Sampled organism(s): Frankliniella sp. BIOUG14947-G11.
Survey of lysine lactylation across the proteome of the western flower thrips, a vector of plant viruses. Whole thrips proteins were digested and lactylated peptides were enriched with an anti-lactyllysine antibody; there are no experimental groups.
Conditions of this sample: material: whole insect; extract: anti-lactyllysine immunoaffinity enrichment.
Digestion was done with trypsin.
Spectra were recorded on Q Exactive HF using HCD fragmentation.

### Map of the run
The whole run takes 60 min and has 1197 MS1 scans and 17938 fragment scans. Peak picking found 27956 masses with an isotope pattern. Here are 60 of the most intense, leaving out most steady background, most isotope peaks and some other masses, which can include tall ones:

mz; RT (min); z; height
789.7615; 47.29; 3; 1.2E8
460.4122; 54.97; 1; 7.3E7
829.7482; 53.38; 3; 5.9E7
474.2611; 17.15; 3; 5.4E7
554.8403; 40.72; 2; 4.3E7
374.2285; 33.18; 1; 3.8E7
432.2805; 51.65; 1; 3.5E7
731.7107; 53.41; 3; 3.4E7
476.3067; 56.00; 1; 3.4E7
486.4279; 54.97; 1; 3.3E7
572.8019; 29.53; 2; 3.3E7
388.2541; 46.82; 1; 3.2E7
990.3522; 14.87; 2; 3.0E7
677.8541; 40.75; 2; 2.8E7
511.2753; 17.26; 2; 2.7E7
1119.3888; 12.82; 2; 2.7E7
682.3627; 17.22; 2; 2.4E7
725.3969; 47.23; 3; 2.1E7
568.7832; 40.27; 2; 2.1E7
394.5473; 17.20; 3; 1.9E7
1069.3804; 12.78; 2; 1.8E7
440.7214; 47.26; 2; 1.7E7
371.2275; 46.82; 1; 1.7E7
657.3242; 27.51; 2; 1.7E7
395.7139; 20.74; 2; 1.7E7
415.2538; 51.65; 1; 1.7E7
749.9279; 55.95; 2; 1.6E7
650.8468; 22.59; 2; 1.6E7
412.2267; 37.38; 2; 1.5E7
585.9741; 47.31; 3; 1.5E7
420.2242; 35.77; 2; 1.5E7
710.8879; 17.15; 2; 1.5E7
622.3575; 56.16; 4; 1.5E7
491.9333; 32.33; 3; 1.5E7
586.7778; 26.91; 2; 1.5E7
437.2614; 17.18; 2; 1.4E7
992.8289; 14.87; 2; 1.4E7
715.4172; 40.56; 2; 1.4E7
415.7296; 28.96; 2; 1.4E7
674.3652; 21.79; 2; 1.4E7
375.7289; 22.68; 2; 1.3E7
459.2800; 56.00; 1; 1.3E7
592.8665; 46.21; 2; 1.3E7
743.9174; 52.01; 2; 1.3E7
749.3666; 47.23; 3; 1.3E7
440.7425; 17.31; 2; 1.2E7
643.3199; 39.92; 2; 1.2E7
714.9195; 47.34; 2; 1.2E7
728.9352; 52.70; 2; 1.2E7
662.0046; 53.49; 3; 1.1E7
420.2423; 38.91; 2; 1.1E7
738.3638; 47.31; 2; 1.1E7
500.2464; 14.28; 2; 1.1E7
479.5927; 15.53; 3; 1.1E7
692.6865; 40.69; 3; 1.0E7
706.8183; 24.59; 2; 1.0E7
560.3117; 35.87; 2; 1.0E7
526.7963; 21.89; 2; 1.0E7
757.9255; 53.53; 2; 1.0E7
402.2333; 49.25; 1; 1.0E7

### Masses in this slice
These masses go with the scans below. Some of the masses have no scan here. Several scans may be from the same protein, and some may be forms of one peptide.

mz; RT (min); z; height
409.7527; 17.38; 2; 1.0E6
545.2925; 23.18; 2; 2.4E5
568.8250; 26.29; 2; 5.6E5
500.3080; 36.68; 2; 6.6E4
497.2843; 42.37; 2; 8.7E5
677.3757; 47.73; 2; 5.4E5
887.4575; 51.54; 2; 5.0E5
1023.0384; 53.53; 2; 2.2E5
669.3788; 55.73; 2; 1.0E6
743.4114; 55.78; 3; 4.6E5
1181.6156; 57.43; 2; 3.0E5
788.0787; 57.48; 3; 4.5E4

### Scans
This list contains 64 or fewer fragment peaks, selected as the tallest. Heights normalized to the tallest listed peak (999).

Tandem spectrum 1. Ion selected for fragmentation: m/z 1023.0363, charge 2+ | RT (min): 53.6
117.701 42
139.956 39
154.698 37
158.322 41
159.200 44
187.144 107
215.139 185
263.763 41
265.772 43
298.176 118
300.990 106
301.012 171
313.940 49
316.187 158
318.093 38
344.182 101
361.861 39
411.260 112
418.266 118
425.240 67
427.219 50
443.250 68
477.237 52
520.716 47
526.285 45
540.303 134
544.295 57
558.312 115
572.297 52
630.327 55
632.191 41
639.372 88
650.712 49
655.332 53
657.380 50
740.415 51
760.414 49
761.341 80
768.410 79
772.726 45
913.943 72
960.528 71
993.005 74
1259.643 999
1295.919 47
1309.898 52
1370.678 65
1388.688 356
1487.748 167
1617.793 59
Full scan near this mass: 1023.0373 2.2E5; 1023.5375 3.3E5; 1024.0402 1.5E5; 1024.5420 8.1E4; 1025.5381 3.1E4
Best hit: TITLEVEPSDSIENVK(+72.02)AK (prob. 0.40)
From: Polyubiquitin-B (LOC113208853, A0A9C6XB87, Frankliniella occidentalis), if the peptide is right
Interpreted peaks:
117.701 42 unassigned
139.956 39 unassigned
154.698 37 unassigned
158.322 41 unassigned
159.200 44 unassigned
187.144 107 a2
215.139 185 b2
263.763 41 unassigned
265.772 43 unassigned
298.176 118 b3-18
300.990 106 unassigned
301.012 171 unassigned
313.940 49 unassigned
316.187 158 b3
318.093 38 unassigned
344.182 101 int(TLE)
361.861 39 unassigned
411.260 112 b4-18
418.266 118 y3
425.240 67 unassigned
427.219 50 unassigned
443.250 68 int(TLEV)
477.237 52 unassigned
520.716 47 unassigned
526.285 45 unassigned
540.303 134 b5-18
544.295 57 unassigned
558.312 115 b5
572.297 52 unassigned
630.327 55 y11(2+)
632.191 41 unassigned
639.372 88 b6-18
650.712 49 unassigned
655.332 53 unassigned
657.380 50 b6
740.415 51 unassigned
760.414 49 y6
761.341 80 unassigned
768.410 79 b7-18
772.726 45 unassigned
913.943 72 unassigned
960.528 71 y8
993.005 74 unassigned
1259.643 999 y11
1295.919 47 unassigned
1309.898 52 unassigned
1370.678 65 y12-18
1388.688 356 y12
1487.748 167 y13
1617.793 59 unassigned

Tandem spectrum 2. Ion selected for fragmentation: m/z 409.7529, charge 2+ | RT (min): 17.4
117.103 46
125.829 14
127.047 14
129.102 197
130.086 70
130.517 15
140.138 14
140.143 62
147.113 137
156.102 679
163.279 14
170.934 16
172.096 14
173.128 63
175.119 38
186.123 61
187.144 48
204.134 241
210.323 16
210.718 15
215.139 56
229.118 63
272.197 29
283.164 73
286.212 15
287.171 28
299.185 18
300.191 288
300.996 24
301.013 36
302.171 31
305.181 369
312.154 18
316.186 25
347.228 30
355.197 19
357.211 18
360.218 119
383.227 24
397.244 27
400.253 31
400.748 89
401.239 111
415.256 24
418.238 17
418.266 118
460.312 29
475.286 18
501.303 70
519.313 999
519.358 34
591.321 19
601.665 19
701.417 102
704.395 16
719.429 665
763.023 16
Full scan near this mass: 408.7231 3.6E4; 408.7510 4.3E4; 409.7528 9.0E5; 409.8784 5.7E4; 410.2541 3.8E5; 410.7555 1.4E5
Best hit: VK(+72.02)TLTGK (prob. 0.90)
From: Polyubiquitin-B (LOC113208853, A0A9C6XB87, Frankliniella occidentalis)
Interpreted peaks:
117.103 46 unassigned
125.829 14 unassigned
127.047 14 unassigned
129.102 197 y1-18
130.086 70 y1-17
130.517 15 unassigned
140.138 14 unassigned
140.143 62 unassigned
147.113 137 y1
156.102 679 unassigned
163.279 14 unassigned
170.934 16 unassigned
172.096 14 unassigned
173.128 63 unassigned
175.119 38 unassigned
186.123 61 y2-18
187.144 48 int(TL-28)
204.134 241 y2
210.323 16 unassigned
210.718 15 unassigned
215.139 56 int(TL)
229.118 63 unassigned
272.197 29 a2
283.164 73 b2-17
286.212 15 unassigned
287.171 28 y3-18
299.185 18 b5-18(2+)
300.191 288 b2
300.996 24 unassigned
301.013 36 unassigned
302.171 31 int(K(+72.02)T)
305.181 369 y3
312.154 18 unassigned
316.186 25 int(TLT)
347.228 30 unassigned
355.197 19 unassigned
357.211 18 unassigned
360.218 119 y6(2+)
383.227 24 b3-18
397.244 27 int(K(+72.02)TL-18)
400.253 31 y4-18
400.748 89 prec-18(2+)
401.239 111 b3
415.256 24 int(K(+72.02)TL)
418.238 17 unassigned
418.266 118 y4
460.312 29 unassigned
475.286 18 unassigned
501.303 70 y5-18
519.313 999 y5
519.358 34 unassigned
591.321 19 unassigned
601.665 19 unassigned
701.417 102 y6-18
704.395 16 unassigned
719.429 665 y6
763.023 16 unassigned

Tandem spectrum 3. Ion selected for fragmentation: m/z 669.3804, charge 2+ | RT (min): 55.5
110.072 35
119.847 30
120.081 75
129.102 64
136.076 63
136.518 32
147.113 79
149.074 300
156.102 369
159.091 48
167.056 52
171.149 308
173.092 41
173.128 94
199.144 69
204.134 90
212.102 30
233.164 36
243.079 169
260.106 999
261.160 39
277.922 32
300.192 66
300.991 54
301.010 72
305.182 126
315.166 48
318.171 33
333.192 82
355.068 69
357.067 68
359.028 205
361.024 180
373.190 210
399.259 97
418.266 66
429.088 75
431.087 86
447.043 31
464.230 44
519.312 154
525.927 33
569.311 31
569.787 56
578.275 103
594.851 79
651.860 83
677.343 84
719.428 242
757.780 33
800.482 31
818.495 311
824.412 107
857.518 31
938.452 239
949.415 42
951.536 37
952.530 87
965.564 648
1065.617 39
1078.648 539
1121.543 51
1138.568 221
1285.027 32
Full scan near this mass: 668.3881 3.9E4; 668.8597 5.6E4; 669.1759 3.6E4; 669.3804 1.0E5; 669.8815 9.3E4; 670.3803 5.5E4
Relative to scan 2, this peptide measures about 519.25 Da heavier. The peaks in common include scan 2's y1, y2, y3, y4, y5 and y6.
Best hit: MQIFVK(+72.02)TLTGK (prob. 0.90)
From: Polyubiquitin-B (LOC113208853, A0A9C6XB87, Frankliniella occidentalis)
Interpreted peaks:
110.072 35 unassigned
119.847 30 unassigned
120.081 75 imm(F)
129.102 64 y1-18
136.076 63 unassigned
136.518 32 unassigned
147.113 79 y1
149.074 300 unassigned
156.102 369 unassigned
159.091 48 unassigned
167.056 52 unassigned
171.149 308 unassigned
173.092 41 unassigned
173.128 94 unassigned
199.144 69 unassigned
204.134 90 y2
212.102 30 unassigned
233.164 36 int(IF-28)
243.079 169 b2-17
260.106 999 b2
261.160 39 int(IF)
277.922 32 unassigned
300.192 66 int(VK(+72.02))
300.991 54 unassigned
301.010 72 unassigned
305.182 126 y3
315.166 48 unassigned
318.171 33 unassigned
333.192 82 unassigned
355.068 69 unassigned
357.067 68 unassigned
359.028 205 unassigned
361.024 180 unassigned
373.190 210 b3
399.259 97 unassigned
418.266 66 y4
429.088 75 unassigned
431.087 86 unassigned
447.043 31 unassigned
464.230 44 unassigned
519.312 154 y5
525.927 33 unassigned
569.311 31 unassigned
569.787 56 unassigned
578.275 103 unassigned
594.851 79 y10-18(2+)
651.860 83 unassigned
677.343 84 unassigned
719.428 242 y6
757.780 33 unassigned
800.482 31 y7-18
818.495 311 y7
824.412 107 unassigned
857.518 31 unassigned
938.452 239 unassigned
949.415 42 unassigned
951.536 37 unassigned
952.530 87 unassigned
965.564 648 y8
1065.617 39 unassigned
1078.648 539 y9
1121.543 51 unassigned
1138.568 221 unassigned
1285.027 32 unassigned

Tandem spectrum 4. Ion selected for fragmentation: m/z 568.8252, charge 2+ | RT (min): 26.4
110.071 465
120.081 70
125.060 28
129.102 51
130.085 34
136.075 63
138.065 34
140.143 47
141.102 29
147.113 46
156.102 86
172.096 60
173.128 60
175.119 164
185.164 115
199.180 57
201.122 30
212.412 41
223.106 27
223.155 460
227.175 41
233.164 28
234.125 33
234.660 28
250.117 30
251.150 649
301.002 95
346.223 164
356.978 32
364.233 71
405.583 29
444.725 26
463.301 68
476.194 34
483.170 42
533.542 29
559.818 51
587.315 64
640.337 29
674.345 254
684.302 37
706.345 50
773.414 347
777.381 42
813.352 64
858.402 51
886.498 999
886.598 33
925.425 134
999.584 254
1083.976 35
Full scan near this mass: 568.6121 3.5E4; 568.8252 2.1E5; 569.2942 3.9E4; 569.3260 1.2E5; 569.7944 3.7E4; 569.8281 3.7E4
Best hit: HLLVSPK(+72.02)DR (prob. 0.90)
From: Actin-related protein 10 (LOC113203577, A0A6J1S4L7, Frankliniella occidentalis)
Interpreted peaks:
110.071 465 imm(H)
120.081 70 unassigned
125.060 28 unassigned
129.102 51 unassigned
130.085 34 unassigned
136.075 63 unassigned
138.065 34 unassigned
140.143 47 unassigned
141.102 29 unassigned
147.113 46 unassigned
156.102 86 unassigned
172.096 60 unassigned
173.128 60 unassigned
175.119 164 y1
185.164 115 unassigned
199.180 57 int(LL-28)
201.122 30 unassigned
212.412 41 unassigned
223.106 27 unassigned
223.155 460 a2
227.175 41 int(LL)
233.164 28 unassigned
234.125 33 unassigned
234.660 28 unassigned
250.117 30 unassigned
251.150 649 b2
301.002 95 unassigned
346.223 164 b3-18
356.978 32 unassigned
364.233 71 b3
405.583 29 unassigned
444.725 26 unassigned
463.301 68 b4
476.194 34 unassigned
483.170 42 unassigned
533.542 29 unassigned
559.818 51 prec-18(2+)
587.315 64 y4
640.337 29 unassigned
674.345 254 y5
684.302 37 unassigned
706.345 50 unassigned
773.414 347 y6
777.381 42 unassigned
813.352 64 unassigned
858.402 51 unassigned
886.498 999 y7
886.598 33 unassigned
925.425 134 unassigned
999.584 254 y8
1083.976 35 unassigned

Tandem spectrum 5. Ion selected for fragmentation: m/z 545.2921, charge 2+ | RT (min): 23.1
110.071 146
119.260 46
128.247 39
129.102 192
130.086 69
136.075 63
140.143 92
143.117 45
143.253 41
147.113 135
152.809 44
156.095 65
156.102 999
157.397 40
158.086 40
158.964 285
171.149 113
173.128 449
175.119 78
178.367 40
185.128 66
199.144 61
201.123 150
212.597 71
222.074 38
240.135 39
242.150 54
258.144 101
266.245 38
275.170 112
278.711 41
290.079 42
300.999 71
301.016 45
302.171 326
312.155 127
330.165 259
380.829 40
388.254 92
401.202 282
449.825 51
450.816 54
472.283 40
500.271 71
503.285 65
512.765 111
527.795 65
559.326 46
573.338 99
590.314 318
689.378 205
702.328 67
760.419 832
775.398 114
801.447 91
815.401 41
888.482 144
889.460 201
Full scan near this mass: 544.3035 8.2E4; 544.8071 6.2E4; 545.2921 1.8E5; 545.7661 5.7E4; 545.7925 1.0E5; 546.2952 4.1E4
Best hit: K(+72.02)EAVSDLQK (prob. 0.90)
From: 3-hydroxyisobutyrate dehydrogenase, mitochondrial (LOC113203337, A0A6J1RZH3, Frankliniella occidentalis)
Interpreted peaks:
110.071 146 unassigned
119.260 46 unassigned
128.247 39 unassigned
129.102 192 y1-18
130.086 69 y1-17
136.075 63 unassigned
140.143 92 unassigned
143.117 45 unassigned
143.253 41 unassigned
147.113 135 y1
152.809 44 unassigned
156.095 65 unassigned
156.102 999 unassigned
157.397 40 unassigned
158.086 40 unassigned
158.964 285 unassigned
171.149 113 unassigned
173.128 449 a1
175.119 78 unassigned
178.367 40 unassigned
185.128 66 unassigned
199.144 61 unassigned
201.123 150 unassigned
212.597 71 unassigned
222.074 38 unassigned
240.135 39 unassigned
242.150 54 int(LQ)
258.144 101 y2-17
266.245 38 unassigned
275.170 112 y2
278.711 41 unassigned
290.079 42 unassigned
300.999 71 unassigned
301.016 45 unassigned
302.171 326 a2
312.155 127 b2-18
330.165 259 b2
380.829 40 unassigned
388.254 92 y3
401.202 282 b3
449.825 51 unassigned
450.816 54 unassigned
472.283 40 unassigned
500.271 71 b4
503.285 65 y4
512.765 111 unassigned
527.795 65 unassigned
559.326 46 unassigned
573.338 99 unassigned
590.314 318 y5
689.378 205 y6
702.328 67 b6
760.419 832 y7
775.398 114 unassigned
801.447 91 unassigned
815.401 41 unassigned
888.482 144 unassigned
889.460 201 y8

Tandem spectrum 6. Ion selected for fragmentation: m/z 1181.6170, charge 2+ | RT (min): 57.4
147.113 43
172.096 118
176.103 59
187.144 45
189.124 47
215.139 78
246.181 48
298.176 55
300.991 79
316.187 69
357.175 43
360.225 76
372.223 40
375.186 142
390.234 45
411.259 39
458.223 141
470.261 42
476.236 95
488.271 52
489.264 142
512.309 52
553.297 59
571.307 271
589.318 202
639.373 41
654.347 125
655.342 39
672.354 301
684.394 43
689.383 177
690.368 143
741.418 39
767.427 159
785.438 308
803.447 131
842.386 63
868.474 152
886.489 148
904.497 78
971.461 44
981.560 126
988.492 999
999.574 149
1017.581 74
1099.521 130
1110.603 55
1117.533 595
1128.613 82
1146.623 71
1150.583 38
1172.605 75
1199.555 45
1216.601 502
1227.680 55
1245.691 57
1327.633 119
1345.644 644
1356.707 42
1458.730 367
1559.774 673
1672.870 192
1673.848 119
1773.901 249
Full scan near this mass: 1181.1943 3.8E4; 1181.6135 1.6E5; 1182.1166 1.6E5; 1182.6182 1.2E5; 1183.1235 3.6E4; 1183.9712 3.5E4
Best hit: TLTGK(+86.04)TITLEVEPSDSIENVK selected as M+2 (prob. 0.90)
From: Polyubiquitin-B (LOC113208853, A0A9C6XB87, Frankliniella occidentalis)
Interpreted peaks:
147.113 43 y1
172.096 118 unassigned
176.103 59 unassigned
187.144 45 a2
189.124 47 unassigned
215.139 78 b2
246.181 48 y2
298.176 55 b3-18
300.991 79 unassigned
316.187 69 b3
357.175 43 int(IEN)
360.225 76 y3
372.223 40 unassigned
375.186 142 unassigned
390.234 45 unassigned
411.259 39 unassigned
458.223 141 unassigned
470.261 42 unassigned
476.236 95 unassigned
488.271 52 unassigned
489.264 142 y4
512.309 52 unassigned
553.297 59 unassigned
571.307 271 unassigned
589.318 202 unassigned
639.373 41 unassigned
654.347 125 unassigned
655.342 39 unassigned
672.354 301 y6-17
684.394 43 unassigned
689.383 177 y6
690.368 143 unassigned
741.418 39 unassigned
767.427 159 unassigned
785.438 308 unassigned
803.447 131 unassigned
842.386 63 unassigned
868.474 152 unassigned
886.489 148 unassigned
904.497 78 unassigned
971.461 44 y9-17
981.560 126 unassigned
988.492 999 y9
999.574 149 unassigned
1017.581 74 unassigned
1099.521 130 y10-18
1110.603 55 unassigned
1117.533 595 y10
1128.613 82 unassigned
1146.623 71 unassigned
1150.583 38 unassigned
1172.605 75 unassigned
1199.555 45 unassigned
1216.601 502 y11
1227.680 55 unassigned
1245.691 57 unassigned
1327.633 119 y12-18
1345.644 644 y12
1356.707 42 unassigned
1458.730 367 y13
1559.774 673 y14
1672.870 192 y15
1673.848 119 unassigned
1773.901 249 y16

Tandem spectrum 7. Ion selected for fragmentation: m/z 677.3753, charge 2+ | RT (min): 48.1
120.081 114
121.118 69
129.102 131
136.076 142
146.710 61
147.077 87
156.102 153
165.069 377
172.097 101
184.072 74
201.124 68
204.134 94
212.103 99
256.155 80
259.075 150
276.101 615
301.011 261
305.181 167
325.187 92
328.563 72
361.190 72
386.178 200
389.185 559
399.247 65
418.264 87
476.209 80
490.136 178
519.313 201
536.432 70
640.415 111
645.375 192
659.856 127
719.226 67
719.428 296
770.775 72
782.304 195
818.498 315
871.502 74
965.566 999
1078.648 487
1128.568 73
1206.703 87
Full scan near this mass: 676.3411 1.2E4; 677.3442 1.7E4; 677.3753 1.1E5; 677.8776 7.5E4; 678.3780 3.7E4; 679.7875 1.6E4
Compared with scan 3, this peptide measures about 15.99 Da heavier. Recurring here: scan 3's y2, y3, y4, y5, y6, y7, y8 and y9. Shifted by that mass: scan 3's b2 to 276.101, b3 to 389.185.
Best hit: M(+15.99)QIFVK(+72.02)TLTGK (prob. 0.90)
From: Polyubiquitin-B (LOC113208853, A0A9C6XB87, Frankliniella occidentalis)
Interpreted peaks:
120.081 114 imm(F)
121.118 69 unassigned
129.102 131 y1-18
136.076 142 unassigned
146.710 61 unassigned
147.077 87 unassigned
156.102 153 unassigned
165.069 377 unassigned
172.097 101 unassigned
184.072 74 unassigned
201.124 68 unassigned
204.134 94 y2
212.103 99 b2-64
256.155 80 unassigned
259.075 150 b2-17
276.101 615 b2
301.011 261 unassigned
305.181 167 y3
325.187 92 b3-64
328.563 72 unassigned
361.190 72 a3
386.178 200 unassigned
389.185 559 b3
399.247 65 unassigned
418.264 87 y4
476.209 80 unassigned
490.136 178 unassigned
519.313 201 y5
536.432 70 unassigned
640.415 111 unassigned
645.375 192 prec-64(2+)
659.856 127 unassigned
719.226 67 unassigned
719.428 296 y6
770.775 72 unassigned
782.304 195 unassigned
818.498 315 y7
871.502 74 unassigned
965.566 999 y8
1078.648 487 y9
1128.568 73 unassigned
1206.703 87 y10

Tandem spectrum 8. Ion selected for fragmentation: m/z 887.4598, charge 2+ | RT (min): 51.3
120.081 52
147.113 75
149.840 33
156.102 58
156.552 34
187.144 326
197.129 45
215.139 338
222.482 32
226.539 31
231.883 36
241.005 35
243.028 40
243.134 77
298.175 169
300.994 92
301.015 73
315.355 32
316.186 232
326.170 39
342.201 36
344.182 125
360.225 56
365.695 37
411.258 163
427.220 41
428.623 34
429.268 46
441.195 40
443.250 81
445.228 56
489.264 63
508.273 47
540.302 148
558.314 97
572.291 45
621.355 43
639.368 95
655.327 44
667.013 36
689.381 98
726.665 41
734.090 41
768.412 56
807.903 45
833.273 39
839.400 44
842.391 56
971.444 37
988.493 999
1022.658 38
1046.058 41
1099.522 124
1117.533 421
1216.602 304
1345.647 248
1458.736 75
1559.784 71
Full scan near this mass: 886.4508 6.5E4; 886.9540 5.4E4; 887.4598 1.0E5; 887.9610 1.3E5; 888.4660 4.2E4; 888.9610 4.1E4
Best hit: TITLEVEPSDSIENVK (prob. 0.99)
From: Polyubiquitin-B (LOC113208853, A0A9C6XB87, Frankliniella occidentalis)
Interpreted peaks:
120.081 52 unassigned
147.113 75 y1
149.840 33 unassigned
156.102 58 unassigned
156.552 34 unassigned
187.144 326 a2
197.129 45 b2-18
215.139 338 b2
222.482 32 unassigned
226.539 31 unassigned
231.883 36 unassigned
241.005 35 unassigned
243.028 40 unassigned
243.134 77 int(LE)
298.175 169 b3-18
300.994 92 unassigned
301.015 73 unassigned
315.355 32 unassigned
316.186 232 b3
326.170 39 int(VEP)
342.201 36 int(LEV)
344.182 125 int(TLE)
360.225 56 y3
365.695 37 unassigned
411.258 163 b4-18
427.220 41 unassigned
428.623 34 unassigned
429.268 46 b4
441.195 40 unassigned
443.250 81 int(TLEV)
445.228 56 unassigned
489.264 63 y4
508.273 47 unassigned
540.302 148 b5-18
558.314 97 b5
572.291 45 unassigned
621.355 43 unassigned
639.368 95 b6-18
655.327 44 unassigned
667.013 36 unassigned
689.381 98 y6
726.665 41 unassigned
734.090 41 unassigned
768.412 56 b7-18
807.903 45 unassigned
833.273 39 unassigned
839.400 44 unassigned
842.391 56 unassigned
971.444 37 unassigned
988.493 999 y9
1022.658 38 unassigned
1046.058 41 unassigned
1099.522 124 y10-18
1117.533 421 y10
1216.602 304 y11
1345.647 248 y12
1458.736 75 y13
1559.784 71 y14

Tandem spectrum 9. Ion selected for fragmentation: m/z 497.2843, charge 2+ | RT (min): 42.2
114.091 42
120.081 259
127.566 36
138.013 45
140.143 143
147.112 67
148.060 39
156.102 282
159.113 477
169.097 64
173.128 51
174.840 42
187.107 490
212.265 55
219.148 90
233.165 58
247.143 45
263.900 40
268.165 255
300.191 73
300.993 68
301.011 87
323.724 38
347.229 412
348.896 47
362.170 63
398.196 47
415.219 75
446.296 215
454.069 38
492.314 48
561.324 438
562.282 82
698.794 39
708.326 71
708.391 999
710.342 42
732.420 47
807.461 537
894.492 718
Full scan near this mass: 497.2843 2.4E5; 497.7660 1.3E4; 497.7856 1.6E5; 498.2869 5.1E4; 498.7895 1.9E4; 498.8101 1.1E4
Best hit: VSVFDVK(+72.02)K (prob. 0.70); or VSVFDVKK(+72.02) (prob. 0.20)
The doubt is over which residue is modified.
From: 3-hydroxyisobutyrate dehydrogenase, mitochondrial (LOC113203337, A0A6J1RZH3, Frankliniella occidentalis)
Interpreted peaks (first sequence):
114.091 42 unassigned
120.081 259 imm(F)
127.566 36 unassigned
138.013 45 unassigned
140.143 143 unassigned
147.112 67 y1
148.060 39 unassigned
156.102 282 unassigned
159.113 477 a2
169.097 64 b2-18
173.128 51 unassigned
174.840 42 unassigned
187.107 490 b2
212.265 55 unassigned
219.148 90 int(VF-28)
233.165 58 unassigned
247.143 45 int(VF)
263.900 40 unassigned
268.165 255 b3-18
300.191 73 int(VK(+72.02))
300.993 68 unassigned
301.011 87 unassigned
323.724 38 unassigned
347.229 412 y2
348.896 47 unassigned
362.170 63 int(VFD)
398.196 47 unassigned
415.219 75 int(DVK(+72.02))
446.296 215 y3
454.069 38 unassigned
492.314 48 unassigned
561.324 438 y4
562.282 82 int(FDVK(+72.02))
698.794 39 unassigned
708.326 71 unassigned
708.391 999 y5
710.342 42 unassigned
732.420 47 unassigned
807.461 537 y6
894.492 718 y7

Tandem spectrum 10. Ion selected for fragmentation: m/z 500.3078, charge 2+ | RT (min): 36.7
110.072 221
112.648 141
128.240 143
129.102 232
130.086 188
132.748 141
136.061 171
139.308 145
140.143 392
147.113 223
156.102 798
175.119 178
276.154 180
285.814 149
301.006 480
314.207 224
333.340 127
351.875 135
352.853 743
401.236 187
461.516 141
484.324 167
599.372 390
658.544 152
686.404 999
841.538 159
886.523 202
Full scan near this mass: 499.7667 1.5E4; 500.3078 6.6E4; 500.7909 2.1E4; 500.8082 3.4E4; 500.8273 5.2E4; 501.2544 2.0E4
Best hit: LK(+72.02)SPLLEK (prob. 0.90)
From: Sarcalumenin (LOC113205908, A0A9C6TUJ2, Frankliniella occidentalis)
Interpreted peaks:
110.072 221 unassigned
112.648 141 unassigned
128.240 143 unassigned
129.102 232 y1-18
130.086 188 y1-17
132.748 141 unassigned
136.061 171 unassigned
139.308 145 unassigned
140.143 392 unassigned
147.113 223 y1
156.102 798 unassigned
175.119 178 unassigned
276.154 180 y2
285.814 149 unassigned
301.006 480 unassigned
314.207 224 b2
333.340 127 unassigned
351.875 135 unassigned
352.853 743 unassigned
401.236 187 b3
461.516 141 unassigned
484.324 167 unassigned
599.372 390 y5
658.544 152 unassigned
686.404 999 y6
841.538 159 unassigned
886.523 202 y7

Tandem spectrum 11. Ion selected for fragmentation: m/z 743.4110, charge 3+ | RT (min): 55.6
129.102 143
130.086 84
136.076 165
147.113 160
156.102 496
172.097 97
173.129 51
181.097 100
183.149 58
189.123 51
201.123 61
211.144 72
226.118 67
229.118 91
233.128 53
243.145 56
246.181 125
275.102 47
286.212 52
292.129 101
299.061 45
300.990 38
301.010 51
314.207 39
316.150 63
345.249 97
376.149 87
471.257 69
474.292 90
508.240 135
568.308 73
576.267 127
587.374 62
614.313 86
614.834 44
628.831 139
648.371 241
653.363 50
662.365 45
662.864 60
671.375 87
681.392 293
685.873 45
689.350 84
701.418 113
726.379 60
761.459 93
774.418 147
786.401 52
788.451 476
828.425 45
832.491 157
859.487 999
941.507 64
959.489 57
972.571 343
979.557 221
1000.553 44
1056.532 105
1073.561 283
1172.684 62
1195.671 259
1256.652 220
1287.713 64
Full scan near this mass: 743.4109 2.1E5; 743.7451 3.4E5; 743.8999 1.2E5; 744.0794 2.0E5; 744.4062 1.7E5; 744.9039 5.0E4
Best hit: LDNKPLPYDK(+72.02)LASNIEVVK (prob. 0.90)
From: Aconitate hydratase, mitochondrial (LOC113212980, A0A6J1T3X7, Frankliniella occidentalis)
Interpreted peaks:
129.102 143 y1-18
130.086 84 y1-17
136.076 165 imm(Y)
147.113 160 y1
156.102 496 unassigned
172.097 97 unassigned
173.129 51 y3(2+)
181.097 100 unassigned
183.149 58 int(PL-28)
189.123 51 unassigned
201.123 61 a2
211.144 72 int(PL)
226.118 67 unassigned
229.118 91 b2
233.128 53 unassigned
243.145 56 int(NK)
246.181 125 y2
275.102 47 unassigned
286.212 52 int(K(+72.02)L-28)
292.129 101 unassigned
299.061 45 unassigned
300.990 38 unassigned
301.010 51 unassigned
314.207 39 int(K(+72.02)L)
316.150 63 int(DK(+72.02))
345.249 97 y3
376.149 87 int(PYD)
471.257 69 b4
474.292 90 y4
508.240 135 unassigned
568.308 73 b5
576.267 127 int(PYDK(+72.02))
587.374 62 y5
614.313 86 unassigned
614.834 44 unassigned
628.831 139 b10(2+)
648.371 241 unassigned
653.363 50 unassigned
662.365 45 unassigned
662.864 60 unassigned
671.375 87 unassigned
681.392 293 b6
685.873 45 unassigned
689.350 84 int(PYDK(+72.02)L)
701.418 113 y6
726.379 60 unassigned
761.459 93 unassigned
774.418 147 y13(2+)
786.401 52 int(PLPYDK(+72.02))
788.451 476 y7
828.425 45 unassigned
832.491 157 unassigned
859.487 999 y8
941.507 64 b8
959.489 57 unassigned
972.571 343 y9
979.557 221 unassigned
1000.553 44 y17(2+)
1056.532 105 b9
1073.561 283 unassigned
1172.684 62 y10
1195.671 259 unassigned
1256.652 220 b10
1287.713 64 y11

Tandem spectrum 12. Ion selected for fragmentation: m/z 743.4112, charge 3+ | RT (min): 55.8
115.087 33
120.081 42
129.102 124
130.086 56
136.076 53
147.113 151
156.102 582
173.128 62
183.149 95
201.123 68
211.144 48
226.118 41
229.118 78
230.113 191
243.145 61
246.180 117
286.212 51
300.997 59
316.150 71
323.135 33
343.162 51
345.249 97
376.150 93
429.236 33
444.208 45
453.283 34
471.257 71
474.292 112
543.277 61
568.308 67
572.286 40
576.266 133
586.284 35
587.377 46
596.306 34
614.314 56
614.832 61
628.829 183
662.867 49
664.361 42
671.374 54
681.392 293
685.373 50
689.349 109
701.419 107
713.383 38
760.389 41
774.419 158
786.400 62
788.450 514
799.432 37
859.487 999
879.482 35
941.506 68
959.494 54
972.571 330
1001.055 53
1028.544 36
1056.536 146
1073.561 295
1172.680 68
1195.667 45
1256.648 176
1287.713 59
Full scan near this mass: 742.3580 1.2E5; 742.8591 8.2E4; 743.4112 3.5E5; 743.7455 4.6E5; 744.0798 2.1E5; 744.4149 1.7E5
The same precursor as scan 11 and at about the same time. Shared peaks include that scan's y5, y6, y7, y8, y9, y10, y11 and y13(2+).
Best hit: LDNKPLPYDK(+72.02)LASNIEVVK (prob. 0.90)
From: Aconitate hydratase, mitochondrial (LOC113212980, A0A6J1T3X7, Frankliniella occidentalis)
Interpreted peaks:
115.087 33 unassigned
120.081 42 unassigned
129.102 124 y1-18
130.086 56 y1-17
136.076 53 imm(Y)
147.113 151 y1
156.102 582 unassigned
173.128 62 y3(2+)
183.149 95 int(PL-28)
201.123 68 a2
211.144 48 int(PL)
226.118 41 unassigned
229.118 78 b2
230.113 191 unassigned
243.145 61 int(NK)
246.180 117 y2
286.212 51 unassigned
300.997 59 unassigned
316.150 71 int(DK(+72.02))
323.135 33 unassigned
343.162 51 b3
345.249 97 y3
376.150 93 int(PYD)
429.236 33 int(DK(+72.02)L)
444.208 45 int(SNIE)
453.283 34 int(NKPL)
471.257 71 b4
474.292 112 y4
543.277 61 unassigned
568.308 67 b5
572.286 40 unassigned
576.266 133 int(PYDK(+72.02))
586.284 35 int(PLPYD)
587.377 46 y5
596.306 34 unassigned
614.314 56 unassigned
614.832 61 unassigned
628.829 183 b10(2+)
662.867 49 unassigned
664.361 42 b6-17
671.374 54 unassigned
681.392 293 b6
685.373 50 b11(2+)
689.349 109 int(PYDK(+72.02)L)
701.419 107 y6
713.383 38 unassigned
760.389 41 int(PYDK(+72.02)LA)
774.419 158 y13(2+)
786.400 62 int(PLPYDK(+72.02))
788.450 514 y7
799.432 37 unassigned
859.487 999 y8
879.482 35 y15(2+)
941.506 68 b8
959.494 54 unassigned
972.571 330 y9
1001.055 53 unassigned
1028.544 36 a9
1056.536 146 b9
1073.561 295 unassigned
1172.680 68 y10
1195.667 45 unassigned
1256.648 176 b10
1287.713 59 y11

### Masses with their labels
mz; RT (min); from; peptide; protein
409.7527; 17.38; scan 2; VK(+72.02)TLTGK; Polyubiquitin-B (A0A9C6XB87)
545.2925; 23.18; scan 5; K(+72.02)EAVSDLQK; 3-hydroxyisobutyrate dehydrogenase, mitochondrial (A0A6J1RZH3)
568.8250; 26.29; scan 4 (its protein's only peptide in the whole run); HLLVSPK(+72.02)DR; Actin-related protein 10 (A0A6J1S4L7) (rests on one peptide)
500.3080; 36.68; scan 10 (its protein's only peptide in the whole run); LK(+72.02)SPLLEK; Sarcalumenin (A0A9C6TUJ2) (rests on one peptide)
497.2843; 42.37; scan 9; VSVFDVK(+72.02)K (site uncertain); 3-hydroxyisobutyrate dehydrogenase, mitochondrial (A0A6J1RZH3)
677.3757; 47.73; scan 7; M(+15.99)QIFVK(+72.02)TLTGK; Polyubiquitin-B (A0A9C6XB87)
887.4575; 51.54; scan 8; TITLEVEPSDSIENVK; Polyubiquitin-B (A0A9C6XB87)
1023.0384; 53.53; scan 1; TITLEVEPSDSIENVK(+72.02)AK (only a guess); Polyubiquitin-B (A0A9C6XB87), if the peptide is right
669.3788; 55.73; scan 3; MQIFVK(+72.02)TLTGK; Polyubiquitin-B (A0A9C6XB87)
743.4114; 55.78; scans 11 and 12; LDNKPLPYDK(+72.02)LASNIEVVK; Aconitate hydratase, mitochondrial (A0A6J1T3X7)
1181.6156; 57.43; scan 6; TLTGK(+86.04)TITLEVEPSDSIENVK selected as M+2; Polyubiquitin-B (A0A9C6XB87)
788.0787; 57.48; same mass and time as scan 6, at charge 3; TLTGK(+86.04)TITLEVEPSDSIENVK selected as M+2; Polyubiquitin-B (A0A9C6XB87)

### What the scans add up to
- Scans 2, 3, 6, 7 and 8: 4 peptides of Polyubiquitin-B (LOC113208853, A0A9C6XB87, Frankliniella occidentalis). These scans cover residues 62-88 of its 324 residues. Scan 1 may belong here too.
- Scans 5 and 9: 2 peptides of 3-hydroxyisobutyrate dehydrogenase, mitochondrial (LOC113203337, A0A6J1RZH3, Frankliniella occidentalis). These scans cover residues 62-77 of its 333 residues.